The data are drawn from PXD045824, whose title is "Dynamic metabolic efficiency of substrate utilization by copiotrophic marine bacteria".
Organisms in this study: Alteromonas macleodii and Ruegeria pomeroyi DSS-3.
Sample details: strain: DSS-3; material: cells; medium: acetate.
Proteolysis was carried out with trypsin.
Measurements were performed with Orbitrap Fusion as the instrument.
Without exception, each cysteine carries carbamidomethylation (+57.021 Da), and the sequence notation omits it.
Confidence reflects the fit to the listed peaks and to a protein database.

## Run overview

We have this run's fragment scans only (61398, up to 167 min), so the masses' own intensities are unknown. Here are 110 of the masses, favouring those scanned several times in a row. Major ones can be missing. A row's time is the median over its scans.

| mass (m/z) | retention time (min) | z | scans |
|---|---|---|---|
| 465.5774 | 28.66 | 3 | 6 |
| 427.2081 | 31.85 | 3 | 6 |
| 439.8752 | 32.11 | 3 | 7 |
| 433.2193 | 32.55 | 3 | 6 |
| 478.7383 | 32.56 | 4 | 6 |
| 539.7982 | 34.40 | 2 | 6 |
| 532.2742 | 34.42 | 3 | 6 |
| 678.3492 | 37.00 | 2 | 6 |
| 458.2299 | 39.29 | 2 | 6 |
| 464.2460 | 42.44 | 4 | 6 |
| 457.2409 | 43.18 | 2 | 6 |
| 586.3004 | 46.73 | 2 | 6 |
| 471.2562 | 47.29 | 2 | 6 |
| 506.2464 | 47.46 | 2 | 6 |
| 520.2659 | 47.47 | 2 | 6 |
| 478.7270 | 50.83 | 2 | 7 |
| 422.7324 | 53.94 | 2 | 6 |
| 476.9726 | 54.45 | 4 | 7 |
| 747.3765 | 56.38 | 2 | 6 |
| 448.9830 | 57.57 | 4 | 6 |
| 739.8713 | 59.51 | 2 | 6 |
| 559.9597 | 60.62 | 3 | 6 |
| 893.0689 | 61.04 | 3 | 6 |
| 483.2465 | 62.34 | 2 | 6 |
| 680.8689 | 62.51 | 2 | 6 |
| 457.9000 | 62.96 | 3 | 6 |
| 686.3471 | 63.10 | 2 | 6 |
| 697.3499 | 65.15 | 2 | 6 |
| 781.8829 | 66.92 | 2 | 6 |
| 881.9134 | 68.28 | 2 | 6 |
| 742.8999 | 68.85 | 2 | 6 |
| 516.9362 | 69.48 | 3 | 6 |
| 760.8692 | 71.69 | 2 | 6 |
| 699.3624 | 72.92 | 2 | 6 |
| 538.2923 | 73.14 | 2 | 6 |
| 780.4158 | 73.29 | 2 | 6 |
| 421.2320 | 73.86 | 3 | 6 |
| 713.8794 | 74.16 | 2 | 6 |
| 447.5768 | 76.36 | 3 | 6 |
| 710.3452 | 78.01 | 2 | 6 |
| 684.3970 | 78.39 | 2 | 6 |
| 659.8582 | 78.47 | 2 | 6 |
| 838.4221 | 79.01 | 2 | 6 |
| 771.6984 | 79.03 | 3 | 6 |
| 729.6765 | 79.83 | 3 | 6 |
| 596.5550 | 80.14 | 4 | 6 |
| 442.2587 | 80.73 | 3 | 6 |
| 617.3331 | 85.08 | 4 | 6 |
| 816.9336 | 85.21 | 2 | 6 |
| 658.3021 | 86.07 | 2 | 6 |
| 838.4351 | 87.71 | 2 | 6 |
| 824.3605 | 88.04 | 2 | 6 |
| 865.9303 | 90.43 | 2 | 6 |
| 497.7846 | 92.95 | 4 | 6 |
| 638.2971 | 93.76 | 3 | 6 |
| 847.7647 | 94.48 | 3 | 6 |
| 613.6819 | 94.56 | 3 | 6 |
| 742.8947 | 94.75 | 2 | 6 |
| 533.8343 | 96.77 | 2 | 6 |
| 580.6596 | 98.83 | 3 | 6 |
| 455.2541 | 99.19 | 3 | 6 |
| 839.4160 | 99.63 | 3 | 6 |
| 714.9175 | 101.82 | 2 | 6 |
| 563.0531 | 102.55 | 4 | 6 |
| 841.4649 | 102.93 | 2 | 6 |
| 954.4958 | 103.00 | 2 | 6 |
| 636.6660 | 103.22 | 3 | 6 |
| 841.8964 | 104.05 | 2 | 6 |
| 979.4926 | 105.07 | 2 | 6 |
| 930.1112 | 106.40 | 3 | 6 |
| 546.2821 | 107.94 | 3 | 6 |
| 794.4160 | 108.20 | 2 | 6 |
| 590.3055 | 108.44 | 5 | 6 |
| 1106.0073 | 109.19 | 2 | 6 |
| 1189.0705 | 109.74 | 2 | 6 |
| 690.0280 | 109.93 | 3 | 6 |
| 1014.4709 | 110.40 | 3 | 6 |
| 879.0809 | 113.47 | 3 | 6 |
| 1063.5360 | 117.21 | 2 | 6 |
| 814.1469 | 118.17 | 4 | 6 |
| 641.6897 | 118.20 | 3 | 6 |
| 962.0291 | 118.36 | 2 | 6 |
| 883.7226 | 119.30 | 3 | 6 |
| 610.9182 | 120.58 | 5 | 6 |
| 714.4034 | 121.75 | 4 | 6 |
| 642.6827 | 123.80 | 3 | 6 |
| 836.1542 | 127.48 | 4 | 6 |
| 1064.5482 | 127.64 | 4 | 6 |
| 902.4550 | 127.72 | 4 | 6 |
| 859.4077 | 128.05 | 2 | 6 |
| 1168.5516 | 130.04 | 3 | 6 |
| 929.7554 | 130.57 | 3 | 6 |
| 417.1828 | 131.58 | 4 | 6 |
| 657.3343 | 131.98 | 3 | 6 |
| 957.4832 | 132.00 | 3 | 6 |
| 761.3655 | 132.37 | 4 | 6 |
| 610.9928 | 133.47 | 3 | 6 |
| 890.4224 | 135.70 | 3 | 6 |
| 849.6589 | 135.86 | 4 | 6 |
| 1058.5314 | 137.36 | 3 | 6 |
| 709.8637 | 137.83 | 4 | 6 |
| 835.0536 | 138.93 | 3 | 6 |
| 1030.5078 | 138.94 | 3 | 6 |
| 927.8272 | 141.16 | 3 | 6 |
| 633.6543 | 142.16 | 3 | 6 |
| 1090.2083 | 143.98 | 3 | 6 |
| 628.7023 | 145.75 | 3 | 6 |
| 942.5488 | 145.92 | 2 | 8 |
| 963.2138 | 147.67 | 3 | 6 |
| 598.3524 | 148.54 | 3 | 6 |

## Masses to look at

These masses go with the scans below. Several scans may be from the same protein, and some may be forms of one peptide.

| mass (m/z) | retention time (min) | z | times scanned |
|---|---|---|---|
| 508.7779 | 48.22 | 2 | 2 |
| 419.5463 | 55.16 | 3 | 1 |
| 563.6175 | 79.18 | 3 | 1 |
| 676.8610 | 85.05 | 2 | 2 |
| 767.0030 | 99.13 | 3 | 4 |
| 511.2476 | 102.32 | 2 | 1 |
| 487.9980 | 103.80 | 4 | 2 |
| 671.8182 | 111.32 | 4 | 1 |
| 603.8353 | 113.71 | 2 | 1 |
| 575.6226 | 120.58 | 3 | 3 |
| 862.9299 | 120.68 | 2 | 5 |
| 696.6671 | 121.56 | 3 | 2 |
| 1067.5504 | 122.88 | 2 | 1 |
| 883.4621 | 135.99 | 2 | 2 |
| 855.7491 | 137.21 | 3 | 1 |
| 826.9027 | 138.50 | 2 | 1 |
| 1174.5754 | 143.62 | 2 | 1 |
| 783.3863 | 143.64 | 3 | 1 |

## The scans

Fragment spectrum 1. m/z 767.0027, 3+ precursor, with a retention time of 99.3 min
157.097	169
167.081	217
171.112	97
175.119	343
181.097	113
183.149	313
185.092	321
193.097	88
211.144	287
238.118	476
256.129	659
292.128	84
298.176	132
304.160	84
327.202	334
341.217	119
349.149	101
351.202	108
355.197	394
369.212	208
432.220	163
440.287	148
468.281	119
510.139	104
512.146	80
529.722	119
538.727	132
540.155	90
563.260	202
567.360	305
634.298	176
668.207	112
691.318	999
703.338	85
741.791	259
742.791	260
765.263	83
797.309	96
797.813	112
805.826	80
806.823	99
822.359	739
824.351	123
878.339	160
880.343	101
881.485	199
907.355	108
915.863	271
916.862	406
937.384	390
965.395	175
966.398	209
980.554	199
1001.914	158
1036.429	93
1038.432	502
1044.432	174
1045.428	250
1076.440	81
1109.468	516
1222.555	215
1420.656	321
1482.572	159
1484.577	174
Rank 1: unknown

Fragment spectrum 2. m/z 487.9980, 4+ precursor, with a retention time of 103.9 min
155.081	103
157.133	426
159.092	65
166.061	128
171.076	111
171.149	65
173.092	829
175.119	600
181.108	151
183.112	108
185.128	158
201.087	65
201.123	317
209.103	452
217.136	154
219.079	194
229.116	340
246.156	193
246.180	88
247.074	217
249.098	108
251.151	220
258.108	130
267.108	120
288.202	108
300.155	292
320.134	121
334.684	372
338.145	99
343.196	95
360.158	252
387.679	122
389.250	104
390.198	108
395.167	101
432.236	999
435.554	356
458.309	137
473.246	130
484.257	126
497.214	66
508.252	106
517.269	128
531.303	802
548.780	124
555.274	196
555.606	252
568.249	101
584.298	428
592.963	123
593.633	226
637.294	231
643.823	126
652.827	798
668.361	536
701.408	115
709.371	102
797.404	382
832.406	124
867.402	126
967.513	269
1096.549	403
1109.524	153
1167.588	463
Rank 1: TALDMIHAEGIEHVWAR (confidence 0.99)
From: Serine--glyoxylate transaminase, putative (SPO3029, Q5LP23)
Identified fragments:
b2-H2O: 155.081
int. AL-CO: 157.133
immonium W: 159.092
b2: 173.092
y1: 175.119
int. HA-CO: 181.108
int. AL: 185.128
int. AE: 201.087
int. LD-CO: 201.123
int. HA: 209.103
int. DM-CO: 219.079
int. LD: 229.116
y2: 246.156
int. DM: 247.074
int. EH-H2O: 249.098
int. IH: 251.151
int. AEG: 258.108
int. EH: 267.108
int. ALD: 300.155
int. HAE-H2O: 320.134
y5 2+: 334.684
int. HAE: 338.145
int. LDM: 360.158
y6-H2O 2+: 390.198
int. HAEG: 395.167
y3: 432.236
y11 3+: 435.554
y12 3+: 473.246
y8 2+: 484.257
int. DMIH: 497.214
y4: 531.303
y9 2+: 548.780
y14 3+: 555.274
y14 3+ isotope: 555.606
y10 2+: 584.298
y15 3+: 592.963
y11-H2O 2+: 643.823
y11 2+: 652.827
y5: 668.361
y12 2+: 709.371
y6: 797.404
y14 2+: 832.406
y8: 967.513
y9: 1096.549
y10: 1167.588

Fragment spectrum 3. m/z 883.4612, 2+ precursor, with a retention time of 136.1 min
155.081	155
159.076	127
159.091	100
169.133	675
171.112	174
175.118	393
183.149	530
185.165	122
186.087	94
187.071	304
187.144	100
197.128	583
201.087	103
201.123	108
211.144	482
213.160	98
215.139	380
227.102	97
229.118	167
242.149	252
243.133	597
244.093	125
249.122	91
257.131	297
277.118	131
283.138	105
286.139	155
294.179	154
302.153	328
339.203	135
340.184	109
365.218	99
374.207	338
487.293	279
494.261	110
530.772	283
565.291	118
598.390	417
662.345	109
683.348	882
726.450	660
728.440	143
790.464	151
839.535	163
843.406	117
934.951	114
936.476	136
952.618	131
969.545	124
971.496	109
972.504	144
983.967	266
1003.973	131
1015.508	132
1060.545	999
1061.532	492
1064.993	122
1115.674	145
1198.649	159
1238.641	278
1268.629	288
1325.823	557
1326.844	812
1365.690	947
Rank 1: GLMVPPGVGFVFFNER (confidence 0.90)
From: Serine--glyoxylate transaminase, putative (SPO3029, Q5LP23)
Identified fragments:
b2: 171.112
y1: 175.118
b3: 302.153
y12 2+: 683.348
y11: 1268.629
y12: 1365.690
Likely interfering peptide: LEPVPLYLIGAPLQIK [z=2] - b2 243.133, b3 340.184, y5 598.390, y7 726.450, y8 839.535, y9 952.618, y10 1115.674, y12 1325.823

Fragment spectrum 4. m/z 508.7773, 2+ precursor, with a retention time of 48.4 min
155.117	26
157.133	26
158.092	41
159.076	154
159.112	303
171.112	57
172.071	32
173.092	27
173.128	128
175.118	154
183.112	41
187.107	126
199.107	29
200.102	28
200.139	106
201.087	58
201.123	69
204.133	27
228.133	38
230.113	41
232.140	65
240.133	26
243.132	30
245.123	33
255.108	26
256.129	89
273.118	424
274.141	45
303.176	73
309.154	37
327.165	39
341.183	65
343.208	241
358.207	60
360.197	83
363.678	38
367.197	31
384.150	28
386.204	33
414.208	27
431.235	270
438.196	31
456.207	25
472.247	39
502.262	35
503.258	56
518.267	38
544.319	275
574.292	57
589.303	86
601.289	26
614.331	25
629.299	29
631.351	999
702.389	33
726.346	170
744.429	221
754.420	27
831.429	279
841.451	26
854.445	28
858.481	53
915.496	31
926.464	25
Rank 1: TGNISLAQGR (confidence 0.99)
From: Serine--glyoxylate transaminase, putative (SPO3029, Q5LP23)
Identified fragments:
y1-NH3: 158.092
b2: 159.076
int. GN: 172.071
int. IS-CO: 173.128
y1: 175.118
int. IS-H2O: 183.112
int. AQ: 200.102
int. NI-CO: 200.139
int. IS: 201.123
int. NI: 228.133
y2: 232.140
a3: 245.123
b3-H2O: 255.108
b3: 273.118
a4: 358.207
y3: 360.197
b4: 386.204
y4-NH3: 414.208
y4: 431.235
b5-NH3: 456.207
y5: 544.319
y6: 631.351
y7: 744.429
y8-NH3: 841.451
y8: 858.481
y9: 915.496
Likely interfering peptide: SVSLGAAEQR [z=2] - b2 187.107, b3 274.141, y2 303.176, y4 503.258, y5 574.292, y8 831.429

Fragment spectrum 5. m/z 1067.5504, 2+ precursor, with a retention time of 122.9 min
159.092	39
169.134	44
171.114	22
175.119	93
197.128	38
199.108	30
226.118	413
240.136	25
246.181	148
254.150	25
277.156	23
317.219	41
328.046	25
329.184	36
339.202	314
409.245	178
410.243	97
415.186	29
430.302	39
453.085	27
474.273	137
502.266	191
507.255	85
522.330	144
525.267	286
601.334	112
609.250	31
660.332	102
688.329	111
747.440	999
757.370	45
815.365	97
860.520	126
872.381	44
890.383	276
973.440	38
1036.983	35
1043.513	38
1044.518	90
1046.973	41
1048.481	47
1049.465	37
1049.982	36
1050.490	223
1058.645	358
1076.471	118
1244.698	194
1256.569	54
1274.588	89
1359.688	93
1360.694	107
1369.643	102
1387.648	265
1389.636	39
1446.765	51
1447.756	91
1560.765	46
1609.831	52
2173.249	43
Rank 1: [-17.0265]-QGIKDYSDWPTIPQLYVK (confidence 0.99)
From: Glutaredoxin (SPO1868, Q5LSA0)
Identified fragments:
immonium W: 159.092
int. GI: 171.114
int. PT: 199.108
int. PQ: 226.118
y2: 246.181
a3: 254.150
int. LY: 277.156
int. IPQ: 339.202
y3: 409.245
b4: 410.243
int. PQLY: 502.266
b5-H2O: 507.255
y4: 522.330
b5: 525.267
int. PQLYV: 601.334
a6: 660.332
b6: 688.329
y6: 747.440
y7: 860.520
b8-H2O: 872.381
b8: 890.383
a9: 1048.481
b9: 1076.471
y10: 1244.698
b11-H2O: 1256.569
b12-H2O: 1369.643
b12: 1387.648
y12: 1446.765
y13: 1609.831

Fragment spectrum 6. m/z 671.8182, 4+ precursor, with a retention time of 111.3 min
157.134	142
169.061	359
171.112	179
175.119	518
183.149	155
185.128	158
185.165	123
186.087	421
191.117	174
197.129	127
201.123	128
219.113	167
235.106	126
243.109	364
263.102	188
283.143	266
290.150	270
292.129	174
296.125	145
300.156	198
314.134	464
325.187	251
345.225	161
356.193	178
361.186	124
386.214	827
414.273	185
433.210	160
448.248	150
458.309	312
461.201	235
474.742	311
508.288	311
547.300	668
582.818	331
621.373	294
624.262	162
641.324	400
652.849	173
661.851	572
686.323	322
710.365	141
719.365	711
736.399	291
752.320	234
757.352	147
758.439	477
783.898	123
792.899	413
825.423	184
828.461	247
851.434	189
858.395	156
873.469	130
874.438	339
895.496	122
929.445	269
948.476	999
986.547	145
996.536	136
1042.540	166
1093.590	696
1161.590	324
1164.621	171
Rank 1: ANPTDFYQYFDGTAPTHHLYGLR (confidence 0.99)
From: Serine--glyoxylate transaminase, putative (SPO3029, Q5LP23)
Identified fragments:
b2-NH3: 169.061
int. GL: 171.112
y1: 175.119
b2: 186.087
int. DF-CO: 235.106
int. DF: 263.102
b3: 283.143
int. YQ: 292.129
int. PTD-H2O: 296.125
int. PTD: 314.134
y3: 345.225
y7 2+: 448.248
int. PTDF: 461.201
y4: 508.288
y9 2+: 547.300
y10 2+: 582.818
y5: 621.373
int. PTDFY: 624.262
y12-H2O 2+: 652.849
y12 2+: 661.851
y13-H2O 2+: 710.365
y13 2+: 719.365
int. PTDFYQ: 752.320
y14-H2O 2+: 783.898
y14 2+: 792.899
y15 2+: 874.438
y7: 895.496
y8: 996.536
y9: 1093.590
y10: 1164.621
Likely interfering peptide: IADVGANPINVPDYDGLLR [z=3] - b2 185.128, b3 300.156, y4 458.309, b7 641.324, y6 736.399, y8 948.476, y10 1161.590

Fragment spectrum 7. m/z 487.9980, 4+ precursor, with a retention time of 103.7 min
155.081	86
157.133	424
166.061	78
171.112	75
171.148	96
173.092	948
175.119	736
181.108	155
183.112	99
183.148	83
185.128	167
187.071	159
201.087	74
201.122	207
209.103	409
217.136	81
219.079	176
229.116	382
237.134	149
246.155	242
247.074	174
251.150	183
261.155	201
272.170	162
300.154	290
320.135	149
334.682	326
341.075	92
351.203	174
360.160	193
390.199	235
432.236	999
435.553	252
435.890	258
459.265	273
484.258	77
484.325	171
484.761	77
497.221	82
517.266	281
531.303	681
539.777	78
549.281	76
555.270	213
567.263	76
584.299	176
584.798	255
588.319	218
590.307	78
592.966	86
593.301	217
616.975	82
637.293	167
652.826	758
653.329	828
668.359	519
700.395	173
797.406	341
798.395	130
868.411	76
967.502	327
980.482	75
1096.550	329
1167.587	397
Same precursor as scan 2 and at about the same time. Shared peaks include that scan's y8 2+, y9, y10, y10 2+, y11 2+, y11 3+, y14 3+ and y15 3+.
Rank 1: TALDMIHAEGIEHVWAR (confidence 0.99)
From: Serine--glyoxylate transaminase, putative (SPO3029, Q5LP23)
Identified fragments:
b2-H2O: 155.081
int. AL-CO: 157.133
int. GI: 171.112
b2: 173.092
y1: 175.119
int. HA-CO: 181.108
int. AL: 185.128
int. EG: 187.071
int. AE: 201.087
int. LD-CO: 201.122
int. HA: 209.103
int. DM-CO: 219.079
int. LD: 229.116
int. HV: 237.134
y2: 246.155
int. DM: 247.074
int. IH: 251.150
int. ALD: 300.154
y5 2+: 334.682
int. LDM: 360.160
y6-H2O 2+: 390.199
y3: 432.236
y11 3+: 435.553
y11 3+ isotope: 435.890
y8 2+: 484.258
y8 2+ isotope: 484.761
y4: 531.303
y9-H2O 2+: 539.777
y14 3+: 555.270
y10 2+: 584.299
y10 2+ isotope: 584.798
y15 3+: 592.966
y11 2+: 652.826
y11 2+ isotope: 653.329
y5: 668.359
y6: 797.406
y8: 967.502
y9: 1096.550
y10: 1167.587

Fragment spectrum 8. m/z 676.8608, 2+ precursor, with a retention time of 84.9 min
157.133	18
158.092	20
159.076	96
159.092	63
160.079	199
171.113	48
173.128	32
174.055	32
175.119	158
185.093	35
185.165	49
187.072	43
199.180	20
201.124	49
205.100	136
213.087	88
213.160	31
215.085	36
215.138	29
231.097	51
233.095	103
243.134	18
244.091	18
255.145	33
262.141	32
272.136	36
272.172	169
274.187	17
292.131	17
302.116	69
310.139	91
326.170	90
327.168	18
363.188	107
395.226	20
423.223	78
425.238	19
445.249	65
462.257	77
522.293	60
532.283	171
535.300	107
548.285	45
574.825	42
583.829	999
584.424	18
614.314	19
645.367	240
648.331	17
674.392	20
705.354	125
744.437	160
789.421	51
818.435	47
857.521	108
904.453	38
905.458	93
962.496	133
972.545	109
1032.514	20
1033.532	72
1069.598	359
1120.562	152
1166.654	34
Rank 1: DAPPDLVLSGVNR (confidence 0.99)
From: 5'-nucleotidase SurE (surE, Q5LQ08)
Identified fragments:
y1-NH3: 158.092
a2: 159.076
int. LS-CO: 173.128
y1: 175.119
int. PD-CO: 185.093
int. LV-CO: 185.165
b2: 187.072
int. LS: 201.124
int. PD: 213.087
int. LV: 213.160
y2-NH3: 272.136
int. PPD: 310.139
int. PDL: 326.170
int. PPDL: 423.223
int. PDLV: 425.238
y4: 445.249
int. PPDLV: 522.293
y5: 532.283
y10 2+: 535.300
y11-H2O 2+: 574.825
y11 2+: 583.829
y6: 645.367
y7: 744.437
y8: 857.521
y9: 972.545
y10: 1069.598
y11: 1166.654
Likely interfering peptide: MTSAGSLGWVTDK [z=2] - b2 233.095, y2 262.141, y3 363.188, y4 462.257, y5 648.331, y6 705.354, y7 818.435, y9 962.496, y10 1033.532, y11 1120.562

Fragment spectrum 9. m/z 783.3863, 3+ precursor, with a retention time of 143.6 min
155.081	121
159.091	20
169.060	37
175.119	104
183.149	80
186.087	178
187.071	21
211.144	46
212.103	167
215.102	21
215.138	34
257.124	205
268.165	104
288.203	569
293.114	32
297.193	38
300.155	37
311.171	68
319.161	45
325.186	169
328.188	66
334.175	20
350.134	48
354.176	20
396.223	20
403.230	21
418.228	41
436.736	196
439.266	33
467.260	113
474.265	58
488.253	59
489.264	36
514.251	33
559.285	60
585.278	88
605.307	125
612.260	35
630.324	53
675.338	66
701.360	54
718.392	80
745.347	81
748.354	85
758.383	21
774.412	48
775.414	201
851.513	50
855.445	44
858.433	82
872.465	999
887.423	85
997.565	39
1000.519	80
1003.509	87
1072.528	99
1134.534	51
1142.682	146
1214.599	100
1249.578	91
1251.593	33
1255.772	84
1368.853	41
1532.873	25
Rank 1: AAPNIYAGELVDMMPGLMADLR (confidence 0.99)
From: Serine--glyoxylate transaminase, putative (SPO3029, Q5LP23)
Identified fragments:
int. PG: 155.081
int. GE-H2O: 169.060
y1: 175.119
int. GE: 187.071
int. PN: 212.103
int. VD: 215.102
int. PGL: 268.165
y2: 288.203
int. GEL: 300.155
int. PNI: 325.186
int. LVD: 328.188
b4: 354.176
int. APNI: 396.223
y3: 403.230
y8 2+: 436.736
a5: 439.266
b5: 467.260
y4: 474.265
int. PNIY: 488.253
int. PNIYA: 559.285
y5: 605.307
b6: 630.324
b7: 701.360
y6: 718.392
b8: 758.383
y7: 775.414
y8-NH3: 855.445
y8: 872.465
b9: 887.423
b10: 1000.519
y9: 1003.509
y10: 1134.534
b12: 1214.599
y11: 1249.578

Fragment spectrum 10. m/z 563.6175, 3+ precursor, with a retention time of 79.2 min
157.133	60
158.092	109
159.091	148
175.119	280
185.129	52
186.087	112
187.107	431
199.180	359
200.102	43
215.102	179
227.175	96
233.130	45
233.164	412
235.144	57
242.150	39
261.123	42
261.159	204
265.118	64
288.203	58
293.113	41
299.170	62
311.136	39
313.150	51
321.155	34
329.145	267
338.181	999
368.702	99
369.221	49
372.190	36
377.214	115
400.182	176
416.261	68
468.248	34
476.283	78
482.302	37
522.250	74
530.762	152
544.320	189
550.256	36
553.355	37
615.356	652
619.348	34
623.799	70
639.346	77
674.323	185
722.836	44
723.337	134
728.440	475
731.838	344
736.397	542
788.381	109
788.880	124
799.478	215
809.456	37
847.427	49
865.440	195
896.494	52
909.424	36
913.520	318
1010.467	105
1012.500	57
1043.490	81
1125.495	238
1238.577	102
Rank 1: ILDTWPQERPDYR (confidence 0.99)
From: 5'-nucleotidase SurE (surE, Q5LQ08)
Identified fragments:
y1-NH3: 158.092
immonium W: 159.091
y1: 175.119
a2: 199.180
b2: 227.175
y2-NH3: 321.155
y2: 338.181
y8-NH3 2+: 522.250
y8 2+: 530.762
y4: 550.256
y9 2+: 623.799
y10 2+: 674.323
y11-H2O 2+: 722.836
int. PQERPD: 723.337
y11 2+: 731.838
y12 2+: 788.381
y12 2+ isotope: 788.880
y8-NH3: 1043.490
Likely interfering peptide: DVNALAQQLR [z=2] - b2 215.102, y2 288.203, b3 329.145, b4 400.182, y3 416.261, y4 544.320, y5 615.356, y6 728.440, y7 799.478, y8 913.520

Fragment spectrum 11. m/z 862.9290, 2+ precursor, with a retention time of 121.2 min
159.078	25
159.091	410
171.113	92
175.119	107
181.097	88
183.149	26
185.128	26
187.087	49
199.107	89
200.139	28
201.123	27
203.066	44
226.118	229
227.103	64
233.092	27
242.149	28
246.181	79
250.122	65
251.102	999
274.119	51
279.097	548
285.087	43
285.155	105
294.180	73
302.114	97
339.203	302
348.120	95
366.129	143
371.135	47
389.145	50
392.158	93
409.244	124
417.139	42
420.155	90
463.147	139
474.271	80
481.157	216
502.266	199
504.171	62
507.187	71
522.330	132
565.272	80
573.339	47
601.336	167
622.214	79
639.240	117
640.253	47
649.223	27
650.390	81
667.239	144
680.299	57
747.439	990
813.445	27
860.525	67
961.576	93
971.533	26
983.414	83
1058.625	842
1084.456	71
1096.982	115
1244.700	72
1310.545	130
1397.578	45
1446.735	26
Relative to scan 5, this peptide measures about 409.24 Da lighter. The peaks in common include that scan's y2, y3, y4, y6, y7 and y10. Moved by the same mass: that scan's b9 to 667.239 (b5 here).
Rank 1: DYSDWPTIPQLYVK (confidence 0.99)
From: Glutaredoxin (SPO1868, Q5LSA0)
Identified fragments:
immonium W: 159.091
int. PT-CO: 171.113
int. PT-H2O: 181.097
int. PT: 199.107
int. SD: 203.066
int. PQ: 226.118
int. QL: 242.149
y2: 246.181
a2: 251.102
int. DW-CO: 274.119
b2: 279.097
int. DW: 302.114
int. IPQ: 339.203
b3-H2O: 348.120
b3: 366.129
int. SDW-H2O: 371.135
int. SDW: 389.145
y3: 409.244
b4-H2O: 463.147
b4: 481.157
int. PQLY: 502.266
y4: 522.330
int. PQLYV: 601.336
a5: 639.240
b5-H2O: 649.223
y5: 650.390
b5: 667.239
y6: 747.439
y7: 860.525
y8: 961.576
y9: 1058.625
y10: 1244.700

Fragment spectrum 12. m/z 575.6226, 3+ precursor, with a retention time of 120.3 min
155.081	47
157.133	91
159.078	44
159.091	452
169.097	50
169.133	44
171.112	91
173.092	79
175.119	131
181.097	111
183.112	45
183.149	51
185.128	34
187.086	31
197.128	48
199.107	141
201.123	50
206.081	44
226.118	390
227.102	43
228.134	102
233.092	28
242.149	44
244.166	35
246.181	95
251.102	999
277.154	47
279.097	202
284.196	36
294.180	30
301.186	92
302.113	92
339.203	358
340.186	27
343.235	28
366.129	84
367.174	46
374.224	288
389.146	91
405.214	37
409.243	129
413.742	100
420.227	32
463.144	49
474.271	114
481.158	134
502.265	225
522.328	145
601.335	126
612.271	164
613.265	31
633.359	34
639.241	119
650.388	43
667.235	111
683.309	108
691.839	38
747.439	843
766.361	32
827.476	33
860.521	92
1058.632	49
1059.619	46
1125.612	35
Same neutral mass as scan 11, in a different charge state. Shared peaks include scan 11's b5, y2, y3, y4, y5, y6, y7 and y9.
Rank 1: DYSDWPTIPQLYVK (confidence 0.99)
From: Glutaredoxin (SPO1868, Q5LSA0)
Identified fragments:
immonium W: 159.091
int. PT-CO: 171.112
int. PT-H2O: 181.097
int. PT: 199.107
int. PQ: 226.118
int. QL: 242.149
y2: 246.181
a2: 251.102
int. LY: 277.154
b2: 279.097
int. DW: 302.113
int. IPQ: 339.203
b3: 366.129
y6 2+: 374.224
int. SDW: 389.146
int. QLY: 405.214
y3: 409.243
b4-H2O: 463.144
b4: 481.158
int. PQLY: 502.265
y4: 522.328
int. PQLYV: 601.335
y5-NH3: 633.359
a5: 639.241
y5: 650.388
b5: 667.235
y6: 747.439
y7: 860.521
y9: 1058.632

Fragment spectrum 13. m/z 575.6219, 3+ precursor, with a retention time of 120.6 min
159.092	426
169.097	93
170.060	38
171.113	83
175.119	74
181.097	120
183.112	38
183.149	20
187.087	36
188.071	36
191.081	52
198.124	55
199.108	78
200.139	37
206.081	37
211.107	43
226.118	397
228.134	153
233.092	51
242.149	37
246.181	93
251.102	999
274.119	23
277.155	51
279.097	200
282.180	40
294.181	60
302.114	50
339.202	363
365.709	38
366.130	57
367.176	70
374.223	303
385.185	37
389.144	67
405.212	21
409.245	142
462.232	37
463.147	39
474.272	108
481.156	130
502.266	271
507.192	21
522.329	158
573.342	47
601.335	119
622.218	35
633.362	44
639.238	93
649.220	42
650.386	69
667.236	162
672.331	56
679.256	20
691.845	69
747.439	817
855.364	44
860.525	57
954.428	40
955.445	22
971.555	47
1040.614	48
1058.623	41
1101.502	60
The same neutral mass as scan 11, at another charge. The peaks in common include that scan's b5, y2, y3, y4, y5, y6, y7 and y9.
Rank 1: DYSDWPTIPQLYVK (confidence 0.99)
From: Glutaredoxin (SPO1868, Q5LSA0)
Identified fragments:
immonium W: 159.092
int. PT-CO: 171.113
int. PT-H2O: 181.097
int. PQ-CO: 198.124
int. PT: 199.108
int. PQ: 226.118
int. QL: 242.149
y2: 246.181
a2: 251.102
int. DW-CO: 274.119
int. LY: 277.155
b2: 279.097
int. DW: 302.114
int. IPQ: 339.202
y6-NH3 2+: 365.709
b3: 366.130
int. WPT-H2O: 367.176
y6 2+: 374.223
int. WPT: 385.185
int. SDW: 389.144
int. QLY: 405.212
y3: 409.245
b4-H2O: 463.147
b4: 481.156
int. PQLY: 502.266
y4: 522.329
int. PQLYV: 601.335
y5-NH3: 633.362
a5: 639.238
b5-H2O: 649.220
y5: 650.386
b5: 667.236
y6: 747.439
y7: 860.525
y9-H2O: 1040.614
y9: 1058.623

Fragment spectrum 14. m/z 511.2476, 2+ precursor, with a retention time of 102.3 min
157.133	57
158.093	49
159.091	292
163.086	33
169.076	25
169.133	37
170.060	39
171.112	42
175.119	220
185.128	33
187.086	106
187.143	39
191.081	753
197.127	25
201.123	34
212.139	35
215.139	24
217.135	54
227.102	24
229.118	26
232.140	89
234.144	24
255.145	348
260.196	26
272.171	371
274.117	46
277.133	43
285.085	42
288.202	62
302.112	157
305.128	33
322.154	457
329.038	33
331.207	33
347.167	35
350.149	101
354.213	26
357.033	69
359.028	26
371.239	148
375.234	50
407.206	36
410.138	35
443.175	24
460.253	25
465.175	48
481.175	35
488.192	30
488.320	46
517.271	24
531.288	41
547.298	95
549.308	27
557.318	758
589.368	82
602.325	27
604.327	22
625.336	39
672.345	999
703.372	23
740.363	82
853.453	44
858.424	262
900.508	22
Rank 1: YWDWVPR (confidence 0.99)
From: Serine--glyoxylate transaminase, putative (SPO3029, Q5LP23)
Identified fragments:
y1-NH3: 158.093
immonium W: 159.091
int. VP-CO: 169.133
y1: 175.119
int. VP: 197.127
y2-NH3: 255.145
y2: 272.171
int. WD-CO: 274.117
int. WD: 302.112
a2: 322.154
b2: 350.149
y3-NH3: 354.213
y3: 371.239
b3: 465.175
int. WDW: 488.192
y4: 557.318
y5: 672.345
y6: 858.424

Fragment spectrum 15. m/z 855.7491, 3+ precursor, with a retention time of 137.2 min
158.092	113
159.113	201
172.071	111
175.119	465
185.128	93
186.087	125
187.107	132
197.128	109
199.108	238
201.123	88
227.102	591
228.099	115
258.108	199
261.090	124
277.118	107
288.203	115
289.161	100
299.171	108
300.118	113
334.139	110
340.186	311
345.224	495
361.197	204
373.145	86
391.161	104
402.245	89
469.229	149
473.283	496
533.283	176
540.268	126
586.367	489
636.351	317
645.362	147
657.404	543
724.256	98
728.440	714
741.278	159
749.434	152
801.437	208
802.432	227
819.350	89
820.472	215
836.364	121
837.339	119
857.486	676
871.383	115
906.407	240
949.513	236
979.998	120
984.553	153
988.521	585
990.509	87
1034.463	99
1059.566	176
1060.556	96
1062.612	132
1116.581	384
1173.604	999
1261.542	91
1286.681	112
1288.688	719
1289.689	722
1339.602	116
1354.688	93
Rank 1: GNNSAENALYSGTLGGAMEAALQGLR (confidence 0.99)
From: 5'-nucleotidase SurE (surE, Q5LQ08)
Identified fragments:
y1-NH3: 158.092
b2: 172.071
y1: 175.119
int. AL: 185.128
int. NA: 186.087
int. ME: 261.090
y2: 288.203
int. NAL: 299.171
y3: 345.224
b4: 373.145
y4: 473.283
y5: 586.367
y6: 657.404
y7: 728.440
b8-NH3: 741.278
y8: 857.486
b9: 871.383
y9: 988.521
y10: 1059.566
y11: 1116.581
y12: 1173.604
b13-H2O: 1261.542
y13: 1286.681
Likely interfering peptide: SVTSFEANPELVPEIEALYALNR [z=3] - b2 187.107, y2 289.161, y3 402.245, y6 749.434, y7 820.472, y8 949.513, y11 1288.688

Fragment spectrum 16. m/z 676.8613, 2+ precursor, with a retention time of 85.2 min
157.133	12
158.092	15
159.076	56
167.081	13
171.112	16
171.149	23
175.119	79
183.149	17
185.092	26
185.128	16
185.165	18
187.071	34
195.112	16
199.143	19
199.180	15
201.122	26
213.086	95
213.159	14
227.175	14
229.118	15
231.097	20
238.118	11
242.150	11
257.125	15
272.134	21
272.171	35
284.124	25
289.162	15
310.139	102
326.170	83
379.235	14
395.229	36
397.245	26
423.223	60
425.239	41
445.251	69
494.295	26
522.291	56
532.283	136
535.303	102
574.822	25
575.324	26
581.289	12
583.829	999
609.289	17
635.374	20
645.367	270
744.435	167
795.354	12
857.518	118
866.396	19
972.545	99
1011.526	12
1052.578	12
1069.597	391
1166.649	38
Same precursor as scan 8 and at about the same time. The peaks in common include scan 8's y6, y7, y8, y9, y10, y10 2+, y11 and y11 2+.
Rank 1: DAPPDLVLSGVNR (confidence 0.99)
From: 5'-nucleotidase SurE (surE, Q5LQ08)
Identified fragments:
y1-NH3: 158.092
a2: 159.076
y1: 175.119
int. PD-CO: 185.092
int. LV-CO: 185.165
b2: 187.071
int. PP: 195.112
int. LS: 201.122
int. PD: 213.086
int. LV: 213.159
int. DL: 229.118
y2-NH3: 272.134
b3: 284.124
y2: 289.162
int. PPD: 310.139
int. PDL: 326.170
int. PPDL: 423.223
int. PDLV: 425.239
y4: 445.251
int. PPDLV: 522.291
y5: 532.283
y10 2+: 535.303
y11-H2O 2+: 574.822
y11-H2O 2+ isotope: 575.324
a6: 581.289
y11 2+: 583.829
b6: 609.289
int. PPDLVL: 635.374
y6: 645.367
y7: 744.435
y8: 857.518
y9: 972.545
y10-NH3: 1052.578
y10: 1069.597
y11: 1166.649

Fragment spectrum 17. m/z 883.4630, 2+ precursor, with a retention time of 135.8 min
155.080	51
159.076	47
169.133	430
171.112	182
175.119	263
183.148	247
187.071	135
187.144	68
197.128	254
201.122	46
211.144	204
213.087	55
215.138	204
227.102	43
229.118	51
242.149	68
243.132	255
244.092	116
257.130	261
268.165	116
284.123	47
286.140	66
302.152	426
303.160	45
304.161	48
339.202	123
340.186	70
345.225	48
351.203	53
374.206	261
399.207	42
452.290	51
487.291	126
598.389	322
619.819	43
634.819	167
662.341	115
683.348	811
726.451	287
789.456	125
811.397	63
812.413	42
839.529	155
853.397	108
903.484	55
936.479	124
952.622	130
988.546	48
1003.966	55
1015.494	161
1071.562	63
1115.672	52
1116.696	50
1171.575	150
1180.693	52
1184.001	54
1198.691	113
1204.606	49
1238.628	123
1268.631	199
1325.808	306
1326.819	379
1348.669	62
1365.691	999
Same precursor as scan 3 and at about the same time. Shared peaks include that scan's b2, b3, y1, y11, y12 and y12 2+.
Rank 1: GLMVPPGVGFVFFNER (confidence 0.90)
From: Serine--glyoxylate transaminase, putative (SPO3029, Q5LP23)
Identified fragments:
b2: 171.112
y1: 175.119
b3: 302.152
y2: 304.161
int. VPPG: 351.203
y11 2+: 634.819
y12 2+: 683.348
y6: 811.397
y8: 1015.494
y10: 1171.575
y11: 1268.631
y12-NH3: 1348.669
y12: 1365.691
Likely interfering peptide: LEPVPLYLIGAPLQIK [z=2] - b2 243.132, b3 340.186, y5 598.389, y7 726.451, y8 839.529, y10 1115.672, y12 1325.808

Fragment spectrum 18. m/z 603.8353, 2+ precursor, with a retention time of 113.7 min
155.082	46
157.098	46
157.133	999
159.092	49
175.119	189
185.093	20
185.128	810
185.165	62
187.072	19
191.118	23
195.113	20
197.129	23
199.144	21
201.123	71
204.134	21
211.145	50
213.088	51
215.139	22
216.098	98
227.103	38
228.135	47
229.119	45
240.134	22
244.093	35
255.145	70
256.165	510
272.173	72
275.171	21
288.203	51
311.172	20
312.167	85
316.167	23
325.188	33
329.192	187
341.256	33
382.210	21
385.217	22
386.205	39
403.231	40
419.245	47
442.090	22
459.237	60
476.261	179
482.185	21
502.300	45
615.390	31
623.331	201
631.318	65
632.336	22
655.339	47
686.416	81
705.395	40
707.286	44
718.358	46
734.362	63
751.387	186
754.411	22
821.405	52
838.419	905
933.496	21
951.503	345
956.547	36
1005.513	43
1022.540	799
Rank 1: AIALSQFFGPR (confidence 0.99)
From: 5'-nucleotidase SurE (surE, Q5LQ08)
Identified fragments:
int. GP: 155.082
a2: 157.133
y1: 175.119
b2: 185.128
int. LS: 201.123
int. SQ: 216.098
y2-NH3: 255.145
b3: 256.165
y2: 272.173
y5 2+: 312.167
y3: 329.192
y4-NH3: 459.237
y4: 476.261
y5: 623.331
y6-NH3: 734.362
y6: 751.387
y7: 838.419
y8-H2O: 933.496
y8: 951.503
y9-NH3: 1005.513
y9: 1022.540
Likely interfering peptide: AAVQEGVVVGGGVALVQAGK [z=3] - y2 204.134, y3 275.171, y4 403.231, y5 502.300, b7 655.339, y7 686.416, b8 754.411, y11 956.547

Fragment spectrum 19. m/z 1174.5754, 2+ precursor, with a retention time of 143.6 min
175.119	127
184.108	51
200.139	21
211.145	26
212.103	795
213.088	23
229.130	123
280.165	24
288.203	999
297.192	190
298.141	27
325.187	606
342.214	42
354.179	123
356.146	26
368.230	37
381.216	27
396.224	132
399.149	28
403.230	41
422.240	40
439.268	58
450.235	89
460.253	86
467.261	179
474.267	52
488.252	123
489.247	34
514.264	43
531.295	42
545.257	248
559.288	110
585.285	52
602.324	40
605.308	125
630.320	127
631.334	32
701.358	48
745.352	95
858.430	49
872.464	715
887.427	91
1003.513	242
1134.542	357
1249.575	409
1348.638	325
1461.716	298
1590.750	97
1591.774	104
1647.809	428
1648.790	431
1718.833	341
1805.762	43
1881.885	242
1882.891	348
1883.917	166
The same neutral mass as scan 9, in a different charge state and at about the same time. Shared peaks include scan 9's y2, y3, y4, y5, y8, y9, y10 and y11.
Rank 1: AAPNIYAGELVDMMPGLMADLR (confidence 0.99)
From: Serine--glyoxylate transaminase, putative (SPO3029, Q5LP23)
Identified fragments:
y1: 175.119
int. PN-CO: 184.108
int. PN: 212.103
y2: 288.203
int. PNI: 325.187
b4: 354.179
int. APNI: 396.224
y3: 403.230
a5: 439.268
b5-NH3: 450.235
b5: 467.261
y4: 474.267
int. PNIY: 488.252
int. PNIYA: 559.288
y5: 605.308
b6: 630.320
b7: 701.358
y8: 872.464
b9: 887.427
y9: 1003.513
y10: 1134.542
y11: 1249.575
y12: 1348.638
y13: 1461.716
y14: 1590.750
y15: 1647.809
y16: 1718.833
y17: 1881.885
y17 isotope: 1882.891

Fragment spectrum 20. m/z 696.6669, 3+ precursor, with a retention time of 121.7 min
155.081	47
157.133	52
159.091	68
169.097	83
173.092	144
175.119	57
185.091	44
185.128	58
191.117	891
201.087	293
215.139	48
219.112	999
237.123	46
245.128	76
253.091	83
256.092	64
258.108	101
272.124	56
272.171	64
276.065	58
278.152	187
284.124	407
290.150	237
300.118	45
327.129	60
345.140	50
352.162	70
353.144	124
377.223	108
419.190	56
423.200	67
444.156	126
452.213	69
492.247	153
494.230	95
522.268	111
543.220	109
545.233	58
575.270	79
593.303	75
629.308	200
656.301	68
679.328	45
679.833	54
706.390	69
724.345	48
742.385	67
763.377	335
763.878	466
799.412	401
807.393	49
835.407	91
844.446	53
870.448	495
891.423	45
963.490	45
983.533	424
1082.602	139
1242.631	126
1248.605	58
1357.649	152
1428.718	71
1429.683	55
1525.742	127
Rank 1: FAAEGSPADCVLAGLHDVMK (confidence 0.99)
From: 5'-nucleotidase SurE (surE, Q5LQ08)
Identified fragments:
int. LA-CO: 157.133
int. PA: 169.097
int. AE-CO: 173.092
int. SP: 185.091
int. LA: 185.128
a2: 191.117
int. AE: 201.087
b2: 219.112
int. HD: 253.091
int. AEG: 258.108
int. AAE: 272.124
int. DC: 276.065
y2: 278.152
int. PAD: 284.124
b3: 290.150
int. AEGS: 345.140
int. HDV: 352.162
y3: 377.223
b4: 419.190
int. GLHD: 423.200
int. PADC: 444.156
y4: 492.247
int. PADCV: 543.220
b6-H2O: 545.233
y5: 629.308
int. PADCVL: 656.301
y12 2+: 679.328
y12 2+ isotope: 679.833
y6: 742.385
y14 2+: 763.377
y14 2+ isotope: 763.878
y7: 799.412
y16 2+: 835.407
y8: 870.448
y17-NH3 2+: 891.423
y9: 983.533
y10: 1082.602
y11: 1242.631
y12: 1357.649
y14: 1525.742

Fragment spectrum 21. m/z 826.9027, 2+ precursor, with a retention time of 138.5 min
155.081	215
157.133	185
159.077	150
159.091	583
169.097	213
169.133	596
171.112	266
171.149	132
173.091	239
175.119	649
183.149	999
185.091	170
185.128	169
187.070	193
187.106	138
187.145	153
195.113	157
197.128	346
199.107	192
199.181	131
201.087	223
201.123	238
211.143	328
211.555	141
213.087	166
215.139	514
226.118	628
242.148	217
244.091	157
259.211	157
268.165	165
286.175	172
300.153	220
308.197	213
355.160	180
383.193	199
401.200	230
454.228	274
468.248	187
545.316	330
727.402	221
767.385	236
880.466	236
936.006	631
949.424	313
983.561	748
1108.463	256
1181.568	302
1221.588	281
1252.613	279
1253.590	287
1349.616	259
Rank 1: ADLTADDALEALQATL and a sodium ion in place of a proton (+21.982 Da), position not fixed by the fragments (confidence 0.90)
From: 5'-nucleotidase SurE (surE, Q5LQ08)
Identified fragments:
a2: 159.077
b2: 187.070
y2-H2O: 215.139
y3-H2O: 286.175
b3: 300.153
b4-H2O: 383.193
b4: 401.200
b5-H2O: 454.228
y5: 545.316
y7: 767.385
y8: 880.466
b11: 1108.463
y11: 1181.568
y12: 1252.613
b13: 1349.616

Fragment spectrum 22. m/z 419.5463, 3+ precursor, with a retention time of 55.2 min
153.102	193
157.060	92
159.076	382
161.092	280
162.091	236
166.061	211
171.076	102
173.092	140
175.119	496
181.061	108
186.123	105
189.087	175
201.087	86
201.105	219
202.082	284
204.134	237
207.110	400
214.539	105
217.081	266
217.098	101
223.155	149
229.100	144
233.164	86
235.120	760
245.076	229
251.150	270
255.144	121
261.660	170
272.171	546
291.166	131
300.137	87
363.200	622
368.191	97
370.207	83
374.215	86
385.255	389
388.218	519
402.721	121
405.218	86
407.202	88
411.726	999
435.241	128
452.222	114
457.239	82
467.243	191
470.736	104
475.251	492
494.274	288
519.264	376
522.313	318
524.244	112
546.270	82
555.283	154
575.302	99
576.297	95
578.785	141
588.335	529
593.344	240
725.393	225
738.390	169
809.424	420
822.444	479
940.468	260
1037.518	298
Rank 1: FSAEPHLSPSGK (confidence 0.99)
From: 5'-nucleotidase SurE (surE, Q5LQ08)
Identified fragments:
y2-H2O: 186.123
y2: 204.134
a2: 207.110
b2-H2O: 217.098
y3: 291.166
y7 2+: 363.200
y4-H2O: 370.207
y4: 388.218
y8-H2O 2+: 402.721
y8 2+: 411.726
y5-H2O: 457.239
y9-H2O 2+: 467.243
y5: 475.251
y11 2+: 555.283
y6: 588.335
y7: 725.393
y8: 822.444
Likely interfering peptide: STSNIHPMASEHLPR [z=4] - y1 175.119, b2 189.087, y2 272.171, y3 385.255, y4 522.313, y6 738.390, y7 809.424, y8 940.468, y9 1037.518

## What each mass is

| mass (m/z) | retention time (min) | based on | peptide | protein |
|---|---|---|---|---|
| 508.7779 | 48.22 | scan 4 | TGNISLAQGR | Serine--glyoxylate transaminase, putative (Q5LP23) |
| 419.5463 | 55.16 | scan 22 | FSAEPHLSPSGK | surE |
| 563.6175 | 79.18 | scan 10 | ILDTWPQERPDYR | surE |
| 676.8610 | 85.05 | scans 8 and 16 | DAPPDLVLSGVNR | surE |
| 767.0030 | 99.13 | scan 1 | no label | - |
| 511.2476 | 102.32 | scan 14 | YWDWVPR | Serine--glyoxylate transaminase, putative (Q5LP23) |
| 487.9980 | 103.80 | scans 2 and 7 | TALDMIHAEGIEHVWAR | Serine--glyoxylate transaminase, putative (Q5LP23) |
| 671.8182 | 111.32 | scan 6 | ANPTDFYQYFDGTAPTHHLYGLR | Serine--glyoxylate transaminase, putative (Q5LP23) |
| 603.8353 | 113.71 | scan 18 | AIALSQFFGPR | surE |
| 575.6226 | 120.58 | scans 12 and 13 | DYSDWPTIPQLYVK | Glutaredoxin (Q5LSA0) |
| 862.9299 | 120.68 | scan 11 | DYSDWPTIPQLYVK | Glutaredoxin (Q5LSA0) |
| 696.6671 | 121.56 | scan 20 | FAAEGSPADCVLAGLHDVMK | surE |
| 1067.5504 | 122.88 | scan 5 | [-17.0265]-QGIKDYSDWPTIPQLYVK | Glutaredoxin (Q5LSA0) |
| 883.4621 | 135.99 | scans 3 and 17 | GLMVPPGVGFVFFNER | Serine--glyoxylate transaminase, putative (Q5LP23) |
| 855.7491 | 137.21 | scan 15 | GNNSAENALYSGTLGGAMEAALQGLR | surE |
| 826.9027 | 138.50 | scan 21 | ADLTADDALEALQATL, carrying a sodium ion in place of a proton (+21.982 Da) at an undetermined site | surE |
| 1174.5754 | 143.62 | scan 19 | AAPNIYAGELVDMMPGLMADLR | Serine--glyoxylate transaminase, putative (Q5LP23) |
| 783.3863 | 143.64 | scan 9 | AAPNIYAGELVDMMPGLMADLR | Serine--glyoxylate transaminase, putative (Q5LP23) |

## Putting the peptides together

- Scans 2, 3, 4, 6, 7, 9, 14, 17 and 19: 6 peptides of Serine--glyoxylate transaminase, putative (SPO3029, Q5LP23). These scans cover residues 2-11, 33-54, 203-218 and 232-278 of its 402 residues.
- Scans 5, 11, 12 and 13: 2 peptides of Glutaredoxin (SPO1868, Q5LSA0). These scans cover residues 60-77 of its 120 residues.
- Scans 8, 10, 15, 16, 18, 20, 21 and 22: 7 peptides of 5'-nucleotidase SurE (surE, Q5LQ08). These scans cover residues 65-134, 156-168, 199-210 and 245-260 of its 260 residues.